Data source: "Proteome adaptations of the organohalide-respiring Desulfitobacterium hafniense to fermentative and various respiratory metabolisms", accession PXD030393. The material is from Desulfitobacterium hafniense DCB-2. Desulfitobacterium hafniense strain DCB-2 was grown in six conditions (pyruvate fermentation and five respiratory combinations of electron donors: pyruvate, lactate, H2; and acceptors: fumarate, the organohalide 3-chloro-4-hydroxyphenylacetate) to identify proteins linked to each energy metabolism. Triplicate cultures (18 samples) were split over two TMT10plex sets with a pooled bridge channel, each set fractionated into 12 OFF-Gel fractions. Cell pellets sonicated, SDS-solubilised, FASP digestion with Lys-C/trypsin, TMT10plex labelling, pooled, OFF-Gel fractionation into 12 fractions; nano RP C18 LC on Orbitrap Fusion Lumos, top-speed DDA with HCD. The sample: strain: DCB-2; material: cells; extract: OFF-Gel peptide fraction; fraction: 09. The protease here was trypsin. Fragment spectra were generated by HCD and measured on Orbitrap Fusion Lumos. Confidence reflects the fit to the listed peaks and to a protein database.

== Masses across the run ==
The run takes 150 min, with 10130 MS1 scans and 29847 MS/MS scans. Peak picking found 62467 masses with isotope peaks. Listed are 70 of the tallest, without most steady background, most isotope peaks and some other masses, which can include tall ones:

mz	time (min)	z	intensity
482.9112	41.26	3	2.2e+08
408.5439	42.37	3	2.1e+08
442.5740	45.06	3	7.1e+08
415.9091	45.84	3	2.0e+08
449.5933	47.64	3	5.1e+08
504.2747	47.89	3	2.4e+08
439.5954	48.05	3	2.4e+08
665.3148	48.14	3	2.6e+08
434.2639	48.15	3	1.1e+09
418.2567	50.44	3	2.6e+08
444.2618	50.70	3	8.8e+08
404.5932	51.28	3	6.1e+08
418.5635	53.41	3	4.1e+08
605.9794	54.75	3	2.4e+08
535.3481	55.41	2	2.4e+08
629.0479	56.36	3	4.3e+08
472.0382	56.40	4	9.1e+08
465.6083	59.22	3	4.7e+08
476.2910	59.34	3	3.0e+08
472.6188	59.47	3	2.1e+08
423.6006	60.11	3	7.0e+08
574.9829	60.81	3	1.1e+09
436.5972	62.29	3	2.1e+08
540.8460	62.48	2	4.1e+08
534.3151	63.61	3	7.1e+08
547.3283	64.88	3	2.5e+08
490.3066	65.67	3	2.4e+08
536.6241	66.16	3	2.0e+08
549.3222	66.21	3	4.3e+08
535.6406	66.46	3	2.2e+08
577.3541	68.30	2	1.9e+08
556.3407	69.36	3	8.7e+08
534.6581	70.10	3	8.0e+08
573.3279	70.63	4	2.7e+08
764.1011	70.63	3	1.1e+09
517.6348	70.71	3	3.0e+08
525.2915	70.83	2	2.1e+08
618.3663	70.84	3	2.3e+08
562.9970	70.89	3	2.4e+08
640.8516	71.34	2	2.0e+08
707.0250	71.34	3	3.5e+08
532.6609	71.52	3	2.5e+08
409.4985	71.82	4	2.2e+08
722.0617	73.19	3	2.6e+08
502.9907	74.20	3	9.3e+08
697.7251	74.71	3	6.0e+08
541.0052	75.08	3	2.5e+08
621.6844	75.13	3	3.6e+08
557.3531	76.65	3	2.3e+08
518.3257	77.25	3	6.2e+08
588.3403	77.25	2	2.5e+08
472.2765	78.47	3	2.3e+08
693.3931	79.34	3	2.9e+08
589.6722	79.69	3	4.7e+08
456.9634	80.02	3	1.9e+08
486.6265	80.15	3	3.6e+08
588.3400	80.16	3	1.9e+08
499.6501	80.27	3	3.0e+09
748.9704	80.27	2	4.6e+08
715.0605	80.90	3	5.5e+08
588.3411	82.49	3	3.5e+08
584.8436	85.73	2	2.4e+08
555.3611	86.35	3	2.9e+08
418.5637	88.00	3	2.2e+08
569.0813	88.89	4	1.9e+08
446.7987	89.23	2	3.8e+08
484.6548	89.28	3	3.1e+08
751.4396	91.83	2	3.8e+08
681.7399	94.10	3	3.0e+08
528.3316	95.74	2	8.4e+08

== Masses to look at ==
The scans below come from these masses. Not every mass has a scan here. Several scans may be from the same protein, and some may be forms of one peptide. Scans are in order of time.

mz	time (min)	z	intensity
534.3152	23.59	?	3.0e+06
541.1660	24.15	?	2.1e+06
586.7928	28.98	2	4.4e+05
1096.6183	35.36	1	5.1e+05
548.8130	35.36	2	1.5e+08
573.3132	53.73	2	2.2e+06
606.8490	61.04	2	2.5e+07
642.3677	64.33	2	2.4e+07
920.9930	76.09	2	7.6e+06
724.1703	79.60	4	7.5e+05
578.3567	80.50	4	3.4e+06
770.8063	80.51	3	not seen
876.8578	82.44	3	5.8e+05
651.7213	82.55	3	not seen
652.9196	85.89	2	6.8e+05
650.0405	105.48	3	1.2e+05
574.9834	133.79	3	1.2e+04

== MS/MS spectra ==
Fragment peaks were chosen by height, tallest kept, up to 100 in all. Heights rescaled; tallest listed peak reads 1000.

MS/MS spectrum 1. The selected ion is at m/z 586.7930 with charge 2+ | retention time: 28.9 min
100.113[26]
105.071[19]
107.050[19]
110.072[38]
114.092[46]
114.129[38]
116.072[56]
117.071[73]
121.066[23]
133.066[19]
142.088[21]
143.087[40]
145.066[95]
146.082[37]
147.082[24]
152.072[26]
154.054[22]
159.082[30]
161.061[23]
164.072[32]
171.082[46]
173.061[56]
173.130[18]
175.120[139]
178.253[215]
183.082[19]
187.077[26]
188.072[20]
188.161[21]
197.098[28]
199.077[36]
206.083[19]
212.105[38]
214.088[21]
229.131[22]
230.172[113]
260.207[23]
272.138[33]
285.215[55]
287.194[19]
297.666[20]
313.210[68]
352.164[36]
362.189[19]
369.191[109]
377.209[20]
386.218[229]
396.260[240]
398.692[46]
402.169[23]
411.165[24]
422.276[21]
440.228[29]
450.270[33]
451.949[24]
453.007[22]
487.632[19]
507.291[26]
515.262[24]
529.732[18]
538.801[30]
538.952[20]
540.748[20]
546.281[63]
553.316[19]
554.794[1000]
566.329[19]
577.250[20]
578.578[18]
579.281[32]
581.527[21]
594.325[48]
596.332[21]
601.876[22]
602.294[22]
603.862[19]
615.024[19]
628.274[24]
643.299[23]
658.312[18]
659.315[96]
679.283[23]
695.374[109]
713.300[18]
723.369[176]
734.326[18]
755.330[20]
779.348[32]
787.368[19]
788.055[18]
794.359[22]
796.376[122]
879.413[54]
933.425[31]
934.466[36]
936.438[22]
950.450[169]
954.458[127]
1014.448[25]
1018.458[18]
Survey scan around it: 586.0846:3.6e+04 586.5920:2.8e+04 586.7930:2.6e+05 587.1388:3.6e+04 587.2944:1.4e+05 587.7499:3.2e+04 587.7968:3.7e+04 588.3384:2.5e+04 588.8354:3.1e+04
Rank 1: (tmt)-M(ox)HGSEPNR [0.99]
From: GTPase Era (era, B8FUL0)
Explained peaks: y_1 175.120; y_3 386.218; y_4 515.262; y_5 602.294; y_6 659.315; y_7 796.376; y_7^2+ 398.692; b_1 377.209; b_5 787.368; y_2-NH3 272.138; y_3-NH3 369.191; y_7-NH3 779.348; b_2-CH4SO 450.270; b_3-CH4SO 507.291; b_4-CH4SO 594.325; b_5-CH4SO 723.369; b_7-CH4SO 934.466; parent-CH4SO^2+ 554.794; immonium H 110.072; tag ion 230.172

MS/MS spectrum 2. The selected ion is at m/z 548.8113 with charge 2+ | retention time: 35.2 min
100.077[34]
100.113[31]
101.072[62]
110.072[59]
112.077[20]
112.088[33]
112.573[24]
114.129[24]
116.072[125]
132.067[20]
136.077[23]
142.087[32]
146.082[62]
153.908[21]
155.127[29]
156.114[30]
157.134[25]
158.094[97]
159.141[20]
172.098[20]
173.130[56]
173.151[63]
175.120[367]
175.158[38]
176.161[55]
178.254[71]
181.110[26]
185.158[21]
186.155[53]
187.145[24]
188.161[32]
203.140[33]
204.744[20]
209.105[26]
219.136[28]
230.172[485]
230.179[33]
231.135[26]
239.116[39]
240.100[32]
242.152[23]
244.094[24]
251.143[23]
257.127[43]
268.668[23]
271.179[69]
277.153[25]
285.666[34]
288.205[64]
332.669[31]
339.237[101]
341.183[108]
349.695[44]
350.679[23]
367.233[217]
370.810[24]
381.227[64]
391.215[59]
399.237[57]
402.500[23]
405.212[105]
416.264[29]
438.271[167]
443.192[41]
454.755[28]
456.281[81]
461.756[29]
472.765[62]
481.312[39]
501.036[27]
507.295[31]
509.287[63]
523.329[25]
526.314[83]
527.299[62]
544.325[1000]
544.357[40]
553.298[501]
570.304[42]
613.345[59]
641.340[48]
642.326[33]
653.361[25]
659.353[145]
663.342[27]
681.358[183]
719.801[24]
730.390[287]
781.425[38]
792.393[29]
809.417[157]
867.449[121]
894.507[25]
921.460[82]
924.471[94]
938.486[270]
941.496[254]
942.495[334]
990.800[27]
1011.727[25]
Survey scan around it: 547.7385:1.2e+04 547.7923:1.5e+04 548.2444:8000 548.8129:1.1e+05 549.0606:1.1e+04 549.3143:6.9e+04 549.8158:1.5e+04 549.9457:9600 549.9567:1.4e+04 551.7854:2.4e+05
Rank 1: (tmt)-HADQQIR [0.99]
From: Large ribosomal subunit protein uL1 (rplA, B8G1V1)
Explained peaks: y_1 175.120; y_2 288.205; y_3 416.264; y_4 544.325; y_5 659.353; y_6 730.390; b_1 367.233; b_2 438.271; b_3 553.298; b_4 681.358; b_4^2+ 341.183; b_5 809.417; b_5^2+ 405.212; b_6^2+ 461.756; y_1-NH3 158.094; y_2-NH3 271.179; y_3-NH3 399.237; y_4-H2O 526.314; y_4-NH3 527.299; y_5-H2O 641.340; y_5-NH3 642.326; b_4-H2O 663.342; b_4-NH3^2+ 332.669; b_5-NH3 792.393; a_1 339.237; a_4 653.361; a_5 781.425; internal QI 242.152; internal DQ 244.094; internal QQ 257.127; internal ADQQ 443.192; immonium Q 101.072; immonium H 110.072; immonium R-NH3 112.088; tag ion 230.172

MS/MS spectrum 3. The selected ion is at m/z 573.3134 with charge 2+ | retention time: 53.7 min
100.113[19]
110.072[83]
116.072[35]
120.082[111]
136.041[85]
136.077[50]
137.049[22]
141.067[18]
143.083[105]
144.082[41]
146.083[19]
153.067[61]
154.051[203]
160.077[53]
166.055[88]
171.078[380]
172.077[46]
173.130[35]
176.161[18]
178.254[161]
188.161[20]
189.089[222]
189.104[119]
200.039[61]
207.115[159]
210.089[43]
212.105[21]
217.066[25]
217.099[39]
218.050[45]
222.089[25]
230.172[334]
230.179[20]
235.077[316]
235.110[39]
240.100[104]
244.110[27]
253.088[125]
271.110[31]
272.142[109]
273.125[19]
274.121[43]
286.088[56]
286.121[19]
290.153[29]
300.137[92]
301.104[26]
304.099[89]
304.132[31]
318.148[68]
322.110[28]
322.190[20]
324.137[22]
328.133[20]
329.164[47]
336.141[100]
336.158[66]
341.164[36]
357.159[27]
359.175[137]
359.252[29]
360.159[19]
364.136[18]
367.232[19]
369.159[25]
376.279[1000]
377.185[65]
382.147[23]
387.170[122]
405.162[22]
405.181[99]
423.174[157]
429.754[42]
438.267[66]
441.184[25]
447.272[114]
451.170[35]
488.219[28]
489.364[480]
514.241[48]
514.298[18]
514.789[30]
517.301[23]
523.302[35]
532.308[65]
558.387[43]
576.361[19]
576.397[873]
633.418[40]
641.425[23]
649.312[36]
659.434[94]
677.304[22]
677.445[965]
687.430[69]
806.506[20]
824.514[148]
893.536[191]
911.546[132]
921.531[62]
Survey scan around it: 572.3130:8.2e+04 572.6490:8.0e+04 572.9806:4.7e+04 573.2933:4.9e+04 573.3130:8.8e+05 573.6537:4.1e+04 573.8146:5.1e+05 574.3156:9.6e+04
Rank 1: SM(ox)SFTSIK(tmt) [0.99]
From: Putative cell wall binding repeat 2-containing protein (Dhaf_4483, B8FWI6)
Explained peaks: y_1 376.279; y_2 489.364; y_3 576.397; y_4 677.445; y_5 824.514; y_6 911.546; b_2 235.077; b_3 322.110; y_1-NH3 359.252; y_3-H2O 558.387; y_4-H2O 659.434; y_5-H2O 806.506; y_6-H2O 893.536; y_6-H2O^2+ 447.272; b_2-CH4SO 171.078; b_2-H2O 217.066; b_3-H2O 304.099; b_4-CH4SO 405.181; b_4-H2O 451.170; internal TS 189.089; internal SF-CO 207.115; internal SF-H2O 217.099; internal SF 235.110; internal SFT-H2O 318.148; internal SFT 336.158; internal M(ox)SF-H2O 364.136; internal M(ox)SF 382.147; immonium F 120.082; tag ion 230.172

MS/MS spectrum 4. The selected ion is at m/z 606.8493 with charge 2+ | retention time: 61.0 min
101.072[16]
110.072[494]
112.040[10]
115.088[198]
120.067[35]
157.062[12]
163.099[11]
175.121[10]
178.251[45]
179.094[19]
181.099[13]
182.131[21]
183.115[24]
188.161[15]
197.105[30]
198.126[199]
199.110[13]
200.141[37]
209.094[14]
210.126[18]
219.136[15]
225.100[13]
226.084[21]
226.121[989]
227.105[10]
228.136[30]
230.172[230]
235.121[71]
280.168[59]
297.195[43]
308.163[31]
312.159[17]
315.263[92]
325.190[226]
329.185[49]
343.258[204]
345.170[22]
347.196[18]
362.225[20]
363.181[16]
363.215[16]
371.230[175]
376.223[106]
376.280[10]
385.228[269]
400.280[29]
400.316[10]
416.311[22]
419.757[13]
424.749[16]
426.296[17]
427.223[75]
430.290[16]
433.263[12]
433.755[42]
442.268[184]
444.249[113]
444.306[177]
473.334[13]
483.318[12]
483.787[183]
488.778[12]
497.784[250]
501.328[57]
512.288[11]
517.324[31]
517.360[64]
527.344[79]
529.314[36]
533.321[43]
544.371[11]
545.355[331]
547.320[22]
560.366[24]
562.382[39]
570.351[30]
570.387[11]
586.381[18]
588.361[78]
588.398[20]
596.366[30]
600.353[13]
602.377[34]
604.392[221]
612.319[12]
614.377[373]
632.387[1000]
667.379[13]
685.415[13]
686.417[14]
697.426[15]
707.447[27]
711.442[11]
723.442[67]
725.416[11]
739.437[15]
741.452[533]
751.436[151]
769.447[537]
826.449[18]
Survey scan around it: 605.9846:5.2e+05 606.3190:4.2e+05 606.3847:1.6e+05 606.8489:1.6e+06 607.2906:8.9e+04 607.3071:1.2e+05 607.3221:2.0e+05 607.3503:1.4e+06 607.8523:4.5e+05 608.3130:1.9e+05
Rank 1: (tmt)-LTTSHPQVT [0.99]
From: Putative cell wall binding repeat 2-containing protein (Dhaf_4483, B8FWI6)
Explained peaks: y_1 120.067; y_2 219.136; y_3 347.196; y_4 444.249; b_1 343.258; b_2 444.306; b_3 545.355; b_4 632.387; b_5 769.447; b_5^2+ 385.228; b_6^2+ 433.755; b_7^2+ 497.784; b_8^2+ 547.320; y_3-H2O 329.185; y_4-NH3 427.223; b_2-H2O 426.296; b_3-H2O 527.344; b_4-H2O 614.377; b_5-H2O 751.436; b_5-H2O^2+ 376.223; b_6-H2O^2+ 424.749; b_7-H2O^2+ 488.778; a_1 315.263; a_2 416.311; a_3 517.360; a_4 604.392; a_5 741.452; internal SH-CO 197.105; internal PQ-CO 198.126; internal QV-CO 200.141; internal SH 225.100; internal PQ 226.121; internal QV 228.136; internal HP 235.121; internal PQV 325.190; internal HPQ 363.181; immonium Q 101.072; immonium H 110.072; tag ion 230.172

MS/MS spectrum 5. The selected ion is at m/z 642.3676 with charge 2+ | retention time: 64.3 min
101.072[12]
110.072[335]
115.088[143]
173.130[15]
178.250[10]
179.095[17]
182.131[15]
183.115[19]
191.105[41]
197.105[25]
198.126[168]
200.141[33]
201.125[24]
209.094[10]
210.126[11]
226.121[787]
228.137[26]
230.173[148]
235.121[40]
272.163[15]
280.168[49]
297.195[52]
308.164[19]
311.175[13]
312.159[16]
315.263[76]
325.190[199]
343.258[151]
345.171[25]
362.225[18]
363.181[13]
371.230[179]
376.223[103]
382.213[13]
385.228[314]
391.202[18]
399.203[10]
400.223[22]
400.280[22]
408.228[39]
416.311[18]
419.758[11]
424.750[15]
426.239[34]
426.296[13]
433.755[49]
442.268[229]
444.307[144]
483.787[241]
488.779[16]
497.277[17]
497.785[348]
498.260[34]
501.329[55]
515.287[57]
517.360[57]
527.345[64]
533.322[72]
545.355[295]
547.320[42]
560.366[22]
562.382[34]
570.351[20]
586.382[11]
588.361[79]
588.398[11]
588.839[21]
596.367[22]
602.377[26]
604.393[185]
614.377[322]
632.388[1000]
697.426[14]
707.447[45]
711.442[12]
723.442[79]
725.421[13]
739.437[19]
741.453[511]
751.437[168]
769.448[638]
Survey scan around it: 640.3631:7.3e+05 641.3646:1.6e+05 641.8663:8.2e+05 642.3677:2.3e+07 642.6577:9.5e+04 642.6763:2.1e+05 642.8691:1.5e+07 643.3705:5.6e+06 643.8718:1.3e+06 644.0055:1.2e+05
Relative to scan 4, the neutral mass is about 71.04 Da heavier. The peaks in common include that scan's b_2, b_3, b_4, b_5, b_5^2+, b_6^2+, b_7^2+ and b_8^2+. Shifted by that mass: scan 4's y_1 to 191.105 (y_2 here), y_4 to 515.287 (y_5 here).
Rank 1: (tmt)-LTTSHPQVTA [0.99]
From: Putative cell wall binding repeat 2-containing protein (Dhaf_4483, B8FWI6)
Explained peaks: y_2 191.105; y_5 515.287; b_1 343.258; b_2 444.307; b_3 545.355; b_4 632.388; b_5 769.448; b_5^2+ 385.228; b_6^2+ 433.755; b_7^2+ 497.785; b_8^2+ 547.320; y_3-H2O 272.163; y_4-H2O 400.223; y_5-H2O 497.277; y_5-NH3 498.260; b_2-H2O 426.296; b_3-H2O 527.345; b_4-H2O 614.377; b_5-H2O 751.437; b_5-H2O^2+ 376.223; b_6-H2O^2+ 424.750; b_7-H2O^2+ 488.779; b_9-H2O^2+ 588.839; a_1 315.263; a_2 416.311; a_3 517.360; a_4 604.393; a_5 741.453; internal VT-CO 173.130; internal VT-H2O 183.115; internal PQ-CO 198.126; internal QV-CO 200.141; internal VT 201.125; internal PQ 226.121; internal QV 228.137; internal HP 235.121; internal PQV 325.190; internal HPQ 363.181; internal PQVT 426.239; immonium Q 101.072; immonium H 110.072; tag ion 230.173

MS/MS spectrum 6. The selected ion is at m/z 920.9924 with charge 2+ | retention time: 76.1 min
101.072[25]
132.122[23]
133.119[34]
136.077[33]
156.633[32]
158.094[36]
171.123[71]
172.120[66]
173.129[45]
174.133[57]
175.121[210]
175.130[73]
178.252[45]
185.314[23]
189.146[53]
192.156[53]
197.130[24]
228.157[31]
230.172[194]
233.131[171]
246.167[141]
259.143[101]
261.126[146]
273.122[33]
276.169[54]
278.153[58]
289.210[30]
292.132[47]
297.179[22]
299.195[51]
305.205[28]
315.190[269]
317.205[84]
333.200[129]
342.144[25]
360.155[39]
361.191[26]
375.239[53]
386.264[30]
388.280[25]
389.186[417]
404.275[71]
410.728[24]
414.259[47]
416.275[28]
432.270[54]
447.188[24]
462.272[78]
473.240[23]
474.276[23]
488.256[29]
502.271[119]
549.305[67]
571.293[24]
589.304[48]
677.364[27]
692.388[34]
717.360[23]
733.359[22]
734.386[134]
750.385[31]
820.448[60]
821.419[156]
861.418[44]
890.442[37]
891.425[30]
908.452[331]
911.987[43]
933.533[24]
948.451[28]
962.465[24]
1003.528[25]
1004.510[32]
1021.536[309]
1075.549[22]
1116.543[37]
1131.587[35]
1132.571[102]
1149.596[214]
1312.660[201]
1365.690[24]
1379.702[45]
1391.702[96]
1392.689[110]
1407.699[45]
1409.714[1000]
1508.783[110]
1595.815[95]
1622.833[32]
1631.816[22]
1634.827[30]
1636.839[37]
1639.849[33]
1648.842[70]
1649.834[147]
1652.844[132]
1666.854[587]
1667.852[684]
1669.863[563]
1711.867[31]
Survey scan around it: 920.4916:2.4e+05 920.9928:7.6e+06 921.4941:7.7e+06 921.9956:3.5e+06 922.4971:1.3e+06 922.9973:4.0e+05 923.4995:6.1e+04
Rank 1: unassigned

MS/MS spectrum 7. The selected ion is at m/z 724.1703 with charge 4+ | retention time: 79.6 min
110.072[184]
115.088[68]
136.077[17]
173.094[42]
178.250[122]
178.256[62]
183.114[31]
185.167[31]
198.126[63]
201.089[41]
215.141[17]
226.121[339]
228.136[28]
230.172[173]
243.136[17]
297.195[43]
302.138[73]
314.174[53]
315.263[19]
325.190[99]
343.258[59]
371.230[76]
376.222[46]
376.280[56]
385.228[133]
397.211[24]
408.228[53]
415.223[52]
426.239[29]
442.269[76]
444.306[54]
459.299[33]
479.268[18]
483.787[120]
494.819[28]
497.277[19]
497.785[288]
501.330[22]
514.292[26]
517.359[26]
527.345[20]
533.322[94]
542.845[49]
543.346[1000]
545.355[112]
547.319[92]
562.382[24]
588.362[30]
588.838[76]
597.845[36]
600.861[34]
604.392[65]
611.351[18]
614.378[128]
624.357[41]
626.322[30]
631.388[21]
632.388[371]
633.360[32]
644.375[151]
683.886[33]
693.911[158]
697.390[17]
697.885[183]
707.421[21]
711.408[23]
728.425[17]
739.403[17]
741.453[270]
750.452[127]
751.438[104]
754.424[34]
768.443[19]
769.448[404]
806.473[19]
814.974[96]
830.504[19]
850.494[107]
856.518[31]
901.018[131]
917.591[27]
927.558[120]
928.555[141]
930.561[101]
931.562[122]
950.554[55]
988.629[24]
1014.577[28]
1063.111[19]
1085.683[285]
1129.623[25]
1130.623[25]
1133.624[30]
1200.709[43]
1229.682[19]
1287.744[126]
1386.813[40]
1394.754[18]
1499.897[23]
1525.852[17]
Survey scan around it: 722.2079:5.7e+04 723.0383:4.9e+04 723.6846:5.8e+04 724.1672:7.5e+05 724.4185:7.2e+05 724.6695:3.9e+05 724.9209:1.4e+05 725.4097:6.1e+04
Relative to scan 5, the neutral mass is about 1609.93 Da heavier. Shared peaks include that scan's b_1, b_2, b_3, b_4, b_5, b_5^2+, b_7^2+ and b_8^2+.
Rank 1: (tmt)-LTTSHPQVTAELVSDPAD(-h2o)SK(tmt)K(tmt) [0.60]; (tmt)-LTTSHPQVTAELVSDPADS(-h2o)K(tmt)K(tmt) [0.25]
These differ only in where the modification sits.
From: Putative cell wall binding repeat 2-containing protein (Dhaf_4483, B8FWI6)
Explained peaks for the leading candidate: y_1 376.280; y_4 917.591; y_4^2+ 459.299; y_5 988.629; y_5^2+ 494.819; y_6 1085.683; y_6^2+ 543.346; y_7 1200.709; y_7^2+ 600.861; y_8 1287.744; y_8^2+ 644.375; y_9 1386.813; y_9^2+ 693.911; y_10 1499.897; y_10^2+ 750.452; y_11^2+ 814.974; y_12^2+ 850.494; y_13^2+ 901.018; y_14^2+ 950.554; y_15^2+ 1014.577; y_16^2+ 1063.111; b_1 343.258; b_2 444.306; b_3 545.355; b_4 632.388; b_5 769.448; b_5^2+ 385.228; b_7^2+ 497.785; b_8^2+ 547.319; b_9^2+ 597.845; b_10^2+ 633.360; b_11 1394.754; b_11^2+ 697.885; b_12^2+ 754.424; y_10-H2O^2+ 741.453; b_3-H2O 527.345; b_4-H2O 614.378; b_5-H2O 751.438; b_5-H2O^2+ 376.222; b_9-H2O^2+ 588.838; b_10-H2O^2+ 624.357; a_1 315.263; a_3 517.359; a_4 604.392; internal TA 173.094; internal PQ-CO 198.126; internal AE 201.089; internal EL-CO 215.141; internal PQ 226.121; internal QV 228.136; internal EL 243.136; internal TAE 302.138; internal AEL 314.174; internal PQV 325.190; internal TAEL 415.223; internal PQVT 426.239; internal PQVTA 497.277; internal PQVTAE 626.322; immonium H 110.072; tag ion 230.172

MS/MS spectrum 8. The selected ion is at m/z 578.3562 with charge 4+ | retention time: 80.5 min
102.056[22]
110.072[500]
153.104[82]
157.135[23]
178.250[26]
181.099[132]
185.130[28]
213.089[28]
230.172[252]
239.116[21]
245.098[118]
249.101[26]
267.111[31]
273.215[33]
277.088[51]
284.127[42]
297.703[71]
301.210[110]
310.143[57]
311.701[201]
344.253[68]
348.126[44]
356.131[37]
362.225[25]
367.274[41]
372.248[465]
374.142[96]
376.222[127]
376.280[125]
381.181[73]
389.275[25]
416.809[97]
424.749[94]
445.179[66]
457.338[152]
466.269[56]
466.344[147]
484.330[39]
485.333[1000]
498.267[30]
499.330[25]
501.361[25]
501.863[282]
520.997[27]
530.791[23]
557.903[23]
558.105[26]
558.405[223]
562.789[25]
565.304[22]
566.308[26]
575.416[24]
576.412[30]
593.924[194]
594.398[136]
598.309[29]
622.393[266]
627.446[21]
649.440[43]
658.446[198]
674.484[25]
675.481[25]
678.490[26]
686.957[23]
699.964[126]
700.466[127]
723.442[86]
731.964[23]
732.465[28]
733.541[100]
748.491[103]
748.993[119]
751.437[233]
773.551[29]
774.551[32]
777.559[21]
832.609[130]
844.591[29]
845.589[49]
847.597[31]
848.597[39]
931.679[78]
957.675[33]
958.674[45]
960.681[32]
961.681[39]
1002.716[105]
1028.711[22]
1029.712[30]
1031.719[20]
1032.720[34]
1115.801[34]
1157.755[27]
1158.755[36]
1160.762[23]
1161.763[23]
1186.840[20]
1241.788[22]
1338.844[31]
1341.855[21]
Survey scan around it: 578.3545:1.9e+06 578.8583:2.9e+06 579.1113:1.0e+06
Rank 1: (tmt)-AALHEPM(ox)EALAVVK(tmt)K(tmt) [0.99]
From: Large ribosomal subunit protein uL1 (rplA, B8G1V1)
Explained peaks: y_1 376.280; y_2 733.541; y_2^2+ 367.274; y_3 832.609; y_3^2+ 416.809; y_4 931.679; y_4^2+ 466.344; y_5 1002.716; y_5^2+ 501.863; y_6 1115.801; y_6^2+ 558.405; y_7 1186.840; y_7^2+ 593.924; y_8^2+ 658.446; y_9^2+ 731.964; b_1 301.210; b_2 372.248; b_3 485.333; b_4 622.393; b_4^2+ 311.701; b_5 751.437; b_5^2+ 376.222; b_6^2+ 424.749; b_7^2+ 498.267; b_8^2+ 562.789; b_9^2+ 598.309; y_8-H2O^2+ 649.440; y_9-CH4SO^2+ 699.964; a_1 273.215; a_2 344.253; a_3 457.338; a_4 594.398; a_5 723.442; internal AL-CO 157.135; internal AL 185.130; internal HE-CO 239.116; internal PM(ox) 245.098; internal HE-H2O 249.101; internal HE 267.111; internal M(ox)E 277.088; internal M(ox)EA 348.126; internal EPM(ox)-H2O 356.131; internal EPM(ox) 374.142; internal PM(ox)EA 445.179; internal AVVK(tmt) 627.446; immonium E 102.056; immonium H 110.072; tag ion 230.172; y_9-CH4SO^2+ iso1 700.466; y_9^2+ iso1 732.465

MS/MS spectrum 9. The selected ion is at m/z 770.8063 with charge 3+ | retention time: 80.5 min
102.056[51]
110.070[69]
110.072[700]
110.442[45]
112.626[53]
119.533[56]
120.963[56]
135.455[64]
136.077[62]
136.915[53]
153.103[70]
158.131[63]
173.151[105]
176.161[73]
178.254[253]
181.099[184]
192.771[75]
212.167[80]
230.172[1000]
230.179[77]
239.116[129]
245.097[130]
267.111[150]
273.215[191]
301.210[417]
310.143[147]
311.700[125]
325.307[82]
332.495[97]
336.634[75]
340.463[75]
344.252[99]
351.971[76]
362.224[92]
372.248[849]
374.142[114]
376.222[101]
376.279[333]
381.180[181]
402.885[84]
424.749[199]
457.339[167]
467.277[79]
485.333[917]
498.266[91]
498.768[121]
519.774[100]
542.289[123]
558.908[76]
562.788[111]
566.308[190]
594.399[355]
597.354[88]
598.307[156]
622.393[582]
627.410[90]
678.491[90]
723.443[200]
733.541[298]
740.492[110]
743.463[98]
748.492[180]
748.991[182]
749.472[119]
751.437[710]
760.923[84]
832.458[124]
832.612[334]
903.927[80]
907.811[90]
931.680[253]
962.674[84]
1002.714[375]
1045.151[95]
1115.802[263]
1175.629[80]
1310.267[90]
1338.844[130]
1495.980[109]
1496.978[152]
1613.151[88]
Same neutral mass as scan 8, at another charge and at about the same time. The peaks in common include scan 8's b_8^2+, b_9^2+, y_1, y_2, y_3, y_4, y_5 and y_6.
Rank 1: (tmt)-AALHEPM(ox)EALAVVK(tmt)K(tmt) [0.99]
From: Large ribosomal subunit protein uL1 (rplA, B8G1V1)
Explained peaks: y_1 376.279; y_2 733.541; y_3 832.612; y_4 931.680; y_5 1002.714; y_6 1115.802; b_1 301.210; b_2 372.248; b_3 485.333; b_4 622.393; b_4^2+ 311.700; b_5 751.437; b_5^2+ 376.222; b_6^2+ 424.749; b_7^2+ 498.266; b_8^2+ 562.788; b_9^2+ 598.307; y_10-CH4SO 1495.980; a_1 273.215; a_2 344.252; a_3 457.339; a_4 594.399; a_5 723.443; parent-CH4SO^3+ 749.472; internal HE-CO 239.116; internal PM(ox) 245.097; internal HE 267.111; internal EPM(ox) 374.142; immonium E 102.056; immonium H 110.072; tag ion 230.172; y_10-CH4SO iso1 1496.978

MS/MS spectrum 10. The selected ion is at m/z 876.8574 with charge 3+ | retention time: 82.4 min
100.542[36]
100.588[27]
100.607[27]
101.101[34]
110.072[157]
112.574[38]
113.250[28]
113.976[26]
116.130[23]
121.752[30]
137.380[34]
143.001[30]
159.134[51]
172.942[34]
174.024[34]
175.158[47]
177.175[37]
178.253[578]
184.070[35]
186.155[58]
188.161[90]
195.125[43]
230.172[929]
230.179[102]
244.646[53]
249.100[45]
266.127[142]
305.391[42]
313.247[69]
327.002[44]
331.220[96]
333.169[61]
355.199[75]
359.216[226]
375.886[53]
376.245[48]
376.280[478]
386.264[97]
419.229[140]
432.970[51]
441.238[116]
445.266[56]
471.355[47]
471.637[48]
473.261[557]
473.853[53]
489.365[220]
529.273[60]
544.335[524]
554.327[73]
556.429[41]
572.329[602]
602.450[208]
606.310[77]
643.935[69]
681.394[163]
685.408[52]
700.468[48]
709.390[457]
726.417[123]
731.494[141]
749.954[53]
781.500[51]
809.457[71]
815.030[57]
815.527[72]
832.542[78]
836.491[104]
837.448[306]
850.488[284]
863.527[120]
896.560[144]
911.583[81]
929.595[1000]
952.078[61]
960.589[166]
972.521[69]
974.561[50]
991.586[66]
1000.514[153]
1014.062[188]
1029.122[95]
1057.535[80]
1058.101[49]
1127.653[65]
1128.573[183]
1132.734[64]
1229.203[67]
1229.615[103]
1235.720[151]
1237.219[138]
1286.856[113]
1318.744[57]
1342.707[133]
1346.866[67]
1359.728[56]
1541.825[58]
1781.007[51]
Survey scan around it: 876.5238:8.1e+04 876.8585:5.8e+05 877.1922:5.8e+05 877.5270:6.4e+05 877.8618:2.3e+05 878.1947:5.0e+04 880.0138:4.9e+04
Rank 1: (tmt)-ENVHQYGATLK(tmt)PTELIK(tmt) [0.99]
From: Metal-dependent carboxypeptidase (Dhaf_2889, B8FXJ3)
Explained peaks: y_1 376.280; y_2 489.365; y_3 602.450; y_4 731.494; y_5 832.542; y_6 929.595; y_7 1286.856; y_7^2+ 643.935; y_8^2+ 700.468; y_11^2+ 815.030; y_12^2+ 896.560; y_13^2+ 960.589; y_14^2+ 1029.122; b_1 359.216; b_2 473.261; b_3 572.329; b_4 709.390; b_4^2+ 355.199; b_5 837.448; b_5^2+ 419.229; b_6 1000.514; b_7 1057.535; b_7^2+ 529.273; b_8 1128.573; b_9 1229.615; b_10 1342.707; b_11^2+ 850.488; b_14^2+ 1014.062; y_2-H2O 471.355; y_6-H2O 911.583; y_13-NH3^2+ 952.078; b_9-H2O^2+ 606.310; a_1 331.220; a_2 445.266; a_3 544.335; a_4 681.394; a_5 809.457; a_6 972.521; internal HQ 266.127; internal PTEL 441.238; internal PTELI 554.327; immonium H 110.072; tag ion 230.172; y_11^2+ iso1 815.527

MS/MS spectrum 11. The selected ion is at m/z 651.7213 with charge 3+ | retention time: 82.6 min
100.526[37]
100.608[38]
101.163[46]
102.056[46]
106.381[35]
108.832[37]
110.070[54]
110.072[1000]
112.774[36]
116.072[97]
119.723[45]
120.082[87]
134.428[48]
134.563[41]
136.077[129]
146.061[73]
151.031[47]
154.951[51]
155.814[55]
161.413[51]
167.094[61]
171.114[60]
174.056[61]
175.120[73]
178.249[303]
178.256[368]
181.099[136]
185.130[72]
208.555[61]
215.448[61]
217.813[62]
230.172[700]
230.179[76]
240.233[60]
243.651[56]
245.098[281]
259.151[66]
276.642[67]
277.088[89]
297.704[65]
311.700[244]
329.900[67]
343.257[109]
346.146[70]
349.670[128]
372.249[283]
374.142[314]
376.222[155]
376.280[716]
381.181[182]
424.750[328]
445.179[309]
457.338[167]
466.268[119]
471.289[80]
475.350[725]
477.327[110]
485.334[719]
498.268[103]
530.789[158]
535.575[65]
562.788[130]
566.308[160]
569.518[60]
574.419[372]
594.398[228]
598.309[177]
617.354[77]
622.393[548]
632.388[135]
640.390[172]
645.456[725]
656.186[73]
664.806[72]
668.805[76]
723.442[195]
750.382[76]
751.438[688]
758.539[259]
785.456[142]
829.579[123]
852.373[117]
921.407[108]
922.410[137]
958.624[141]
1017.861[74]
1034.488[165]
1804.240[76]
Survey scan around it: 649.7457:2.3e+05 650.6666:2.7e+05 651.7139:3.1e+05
Against scan 8, the neutral mass is about 357.25 Da lighter. The peaks in common include that scan's b_4^2+, b_5, b_5^2+, b_6^2+, b_7^2+, b_8^2+, b_9^2+ and y_1. Shifted by that mass: that scan's y_3 to 475.350 (y_2 here), y_4 to 574.419 (y_3 here), y_5 to 645.456 (y_4 here), y_6 to 758.539 (y_5 here), y_7 to 829.579 (y_6 here).
Rank 1: (tmt)-AALHEPM(ox)EALAVVK(tmt) [0.99]
From: Large ribosomal subunit protein uL1 (rplA, B8G1V1)
Explained peaks: y_1 376.280; y_2 475.350; y_3 574.419; y_4 645.456; y_5 758.539; y_6 829.579; y_7 958.624; b_2 372.249; b_3 485.334; b_4 622.393; b_4^2+ 311.700; b_5 751.438; b_5^2+ 376.222; b_6^2+ 424.750; b_7^2+ 498.268; b_8^2+ 562.788; b_9^2+ 598.309; a_3 457.338; a_4 594.398; a_5 723.442; internal AV 171.114; internal AL 185.130; internal PM(ox) 245.098; internal M(ox)E 277.088; internal EPM(ox) 374.142; internal PM(ox)EA 445.179; immonium E 102.056; immonium H 110.072; tag ion 230.172

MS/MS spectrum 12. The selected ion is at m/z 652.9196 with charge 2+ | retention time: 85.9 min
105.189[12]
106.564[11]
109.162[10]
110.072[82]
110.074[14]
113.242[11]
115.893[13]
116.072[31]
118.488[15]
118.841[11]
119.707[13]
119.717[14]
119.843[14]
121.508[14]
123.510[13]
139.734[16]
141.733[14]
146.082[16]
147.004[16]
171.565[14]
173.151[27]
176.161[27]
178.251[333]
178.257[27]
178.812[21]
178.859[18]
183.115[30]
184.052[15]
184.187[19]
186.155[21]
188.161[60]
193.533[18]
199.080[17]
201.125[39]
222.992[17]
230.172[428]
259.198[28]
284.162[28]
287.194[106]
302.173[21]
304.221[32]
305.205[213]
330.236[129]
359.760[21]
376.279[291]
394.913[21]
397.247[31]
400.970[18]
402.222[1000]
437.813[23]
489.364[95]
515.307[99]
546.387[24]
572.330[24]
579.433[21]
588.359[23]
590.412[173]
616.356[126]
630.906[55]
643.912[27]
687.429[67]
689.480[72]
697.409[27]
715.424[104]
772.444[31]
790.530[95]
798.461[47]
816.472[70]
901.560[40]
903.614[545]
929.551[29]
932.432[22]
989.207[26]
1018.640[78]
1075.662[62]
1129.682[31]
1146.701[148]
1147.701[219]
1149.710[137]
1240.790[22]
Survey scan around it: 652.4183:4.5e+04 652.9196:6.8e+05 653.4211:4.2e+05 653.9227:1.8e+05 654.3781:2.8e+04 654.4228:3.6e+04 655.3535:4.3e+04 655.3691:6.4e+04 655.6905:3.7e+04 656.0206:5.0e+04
Rank 1: (tmt)-GN(deam)LTVTIK(tmt) [0.99]
From: Putative cell wall binding repeat 2-containing protein (Dhaf_4483, B8FWI6)
Explained peaks: y_1 376.279; y_2 489.364; y_3 590.412; y_4 689.480; y_5 790.530; y_6 903.614; y_7 1018.640; b_1 287.194; b_2 402.222; b_3 515.307; b_4 616.356; b_5 715.424; b_6 816.472; b_7 929.551; b_5-H2O 697.409; b_6-H2O 798.461; a_1 259.198; a_4 588.359; a_5 687.429; a_7 901.560; parent-H2O^2+ 643.912; internal TV-H2O 183.115; internal TV 201.125; internal TVT-H2O 284.162; internal TVT 302.173; tag ion 230.172

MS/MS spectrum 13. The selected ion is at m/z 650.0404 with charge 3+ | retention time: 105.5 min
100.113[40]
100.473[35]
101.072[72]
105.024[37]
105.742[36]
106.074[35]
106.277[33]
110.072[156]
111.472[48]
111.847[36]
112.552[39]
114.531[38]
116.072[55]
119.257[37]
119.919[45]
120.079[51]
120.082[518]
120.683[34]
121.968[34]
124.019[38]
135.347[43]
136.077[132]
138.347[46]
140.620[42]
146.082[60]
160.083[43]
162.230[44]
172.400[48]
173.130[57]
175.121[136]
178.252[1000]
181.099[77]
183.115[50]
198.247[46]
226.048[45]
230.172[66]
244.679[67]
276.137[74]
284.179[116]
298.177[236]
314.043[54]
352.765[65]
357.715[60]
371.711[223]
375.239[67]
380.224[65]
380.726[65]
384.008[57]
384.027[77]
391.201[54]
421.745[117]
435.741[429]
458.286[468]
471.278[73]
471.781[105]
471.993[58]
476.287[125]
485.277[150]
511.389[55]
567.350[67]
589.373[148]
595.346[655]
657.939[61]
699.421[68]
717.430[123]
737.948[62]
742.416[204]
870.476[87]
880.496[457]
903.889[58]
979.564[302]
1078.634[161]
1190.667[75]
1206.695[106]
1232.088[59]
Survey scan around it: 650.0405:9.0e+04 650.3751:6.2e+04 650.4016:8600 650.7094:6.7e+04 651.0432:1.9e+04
Rank 1: (tmt)-LDHFQVVYQLTSLR [0.99]
From: NADH-quinone oxidoreductase subunit C (nuoC, B8FRK5)
Explained peaks: y_1 175.121; y_3 375.239; y_4 476.287; y_5 589.373; y_6 717.430; y_7 880.496; y_8 979.564; y_9 1078.634; y_10 1206.695; b_2 458.286; b_3 595.346; b_3^2+ 298.177; b_4 742.416; b_4^2+ 371.711; b_5 870.476; b_5^2+ 435.741; b_6^2+ 485.277; y_6-H2O 699.421; a_3 567.350; internal FQ 276.137; internal VYQ 391.201; immonium Q 101.072; immonium H 110.072; immonium F 120.082; immonium Y 136.077; tag ion 230.172

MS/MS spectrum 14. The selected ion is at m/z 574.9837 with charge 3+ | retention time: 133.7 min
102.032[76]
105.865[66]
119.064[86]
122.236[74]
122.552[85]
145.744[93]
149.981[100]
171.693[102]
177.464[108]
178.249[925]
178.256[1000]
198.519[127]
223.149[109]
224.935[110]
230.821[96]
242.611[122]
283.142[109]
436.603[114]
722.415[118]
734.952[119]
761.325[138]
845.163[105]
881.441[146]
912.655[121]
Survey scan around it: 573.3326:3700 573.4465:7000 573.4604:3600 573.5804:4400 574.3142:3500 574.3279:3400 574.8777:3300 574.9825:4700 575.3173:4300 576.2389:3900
Rank 1: not identified

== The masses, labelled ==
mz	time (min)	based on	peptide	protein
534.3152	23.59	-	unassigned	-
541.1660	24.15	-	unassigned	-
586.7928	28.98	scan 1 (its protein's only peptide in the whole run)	(tmt)-M(ox)HGSEPNR	era (rests on one peptide)
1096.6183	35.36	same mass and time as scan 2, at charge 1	(tmt)-HADQQIR	rplA
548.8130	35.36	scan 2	(tmt)-HADQQIR	rplA
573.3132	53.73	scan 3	SM(ox)SFTSIK(tmt)	Putative cell wall binding repeat 2-containing protein (B8FWI6)
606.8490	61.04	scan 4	(tmt)-LTTSHPQVT	Putative cell wall binding repeat 2-containing protein (B8FWI6)
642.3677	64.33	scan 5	(tmt)-LTTSHPQVTA	Putative cell wall binding repeat 2-containing protein (B8FWI6)
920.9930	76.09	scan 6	unassigned	-
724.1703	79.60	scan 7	(tmt)-LTTSHPQVTAELVSDPAD(-h2o)SK(tmt)K(tmt) (site uncertain)	Putative cell wall binding repeat 2-containing protein (B8FWI6)
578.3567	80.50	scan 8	(tmt)-AALHEPM(ox)EALAVVK(tmt)K(tmt)	rplA
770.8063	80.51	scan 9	(tmt)-AALHEPM(ox)EALAVVK(tmt)K(tmt)	rplA
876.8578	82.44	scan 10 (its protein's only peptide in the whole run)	(tmt)-ENVHQYGATLK(tmt)PTELIK(tmt)	Metal-dependent carboxypeptidase (B8FXJ3) (rests on one peptide)
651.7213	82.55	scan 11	(tmt)-AALHEPM(ox)EALAVVK(tmt)	rplA
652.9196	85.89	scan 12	(tmt)-GN(deam)LTVTIK(tmt)	Putative cell wall binding repeat 2-containing protein (B8FWI6)
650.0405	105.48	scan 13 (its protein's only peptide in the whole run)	(tmt)-LDHFQVVYQLTSLR	nuoC (rests on one peptide)
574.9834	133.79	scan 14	unassigned	-

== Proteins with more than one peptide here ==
- Scans 2, 8, 9 and 11: 3 peptides of Large ribosomal subunit protein uL1 (rplA, B8G1V1). These scans cover residues 18-32 and 54-60 of its 230 residues.
- Scans 3, 4, 5, 7 and 12: 5 peptides of Putative cell wall binding repeat 2-containing protein (Dhaf_4483, B8FWI6). These scans cover residues 564-584, 873-880 and 982-989 of its 1135 residues.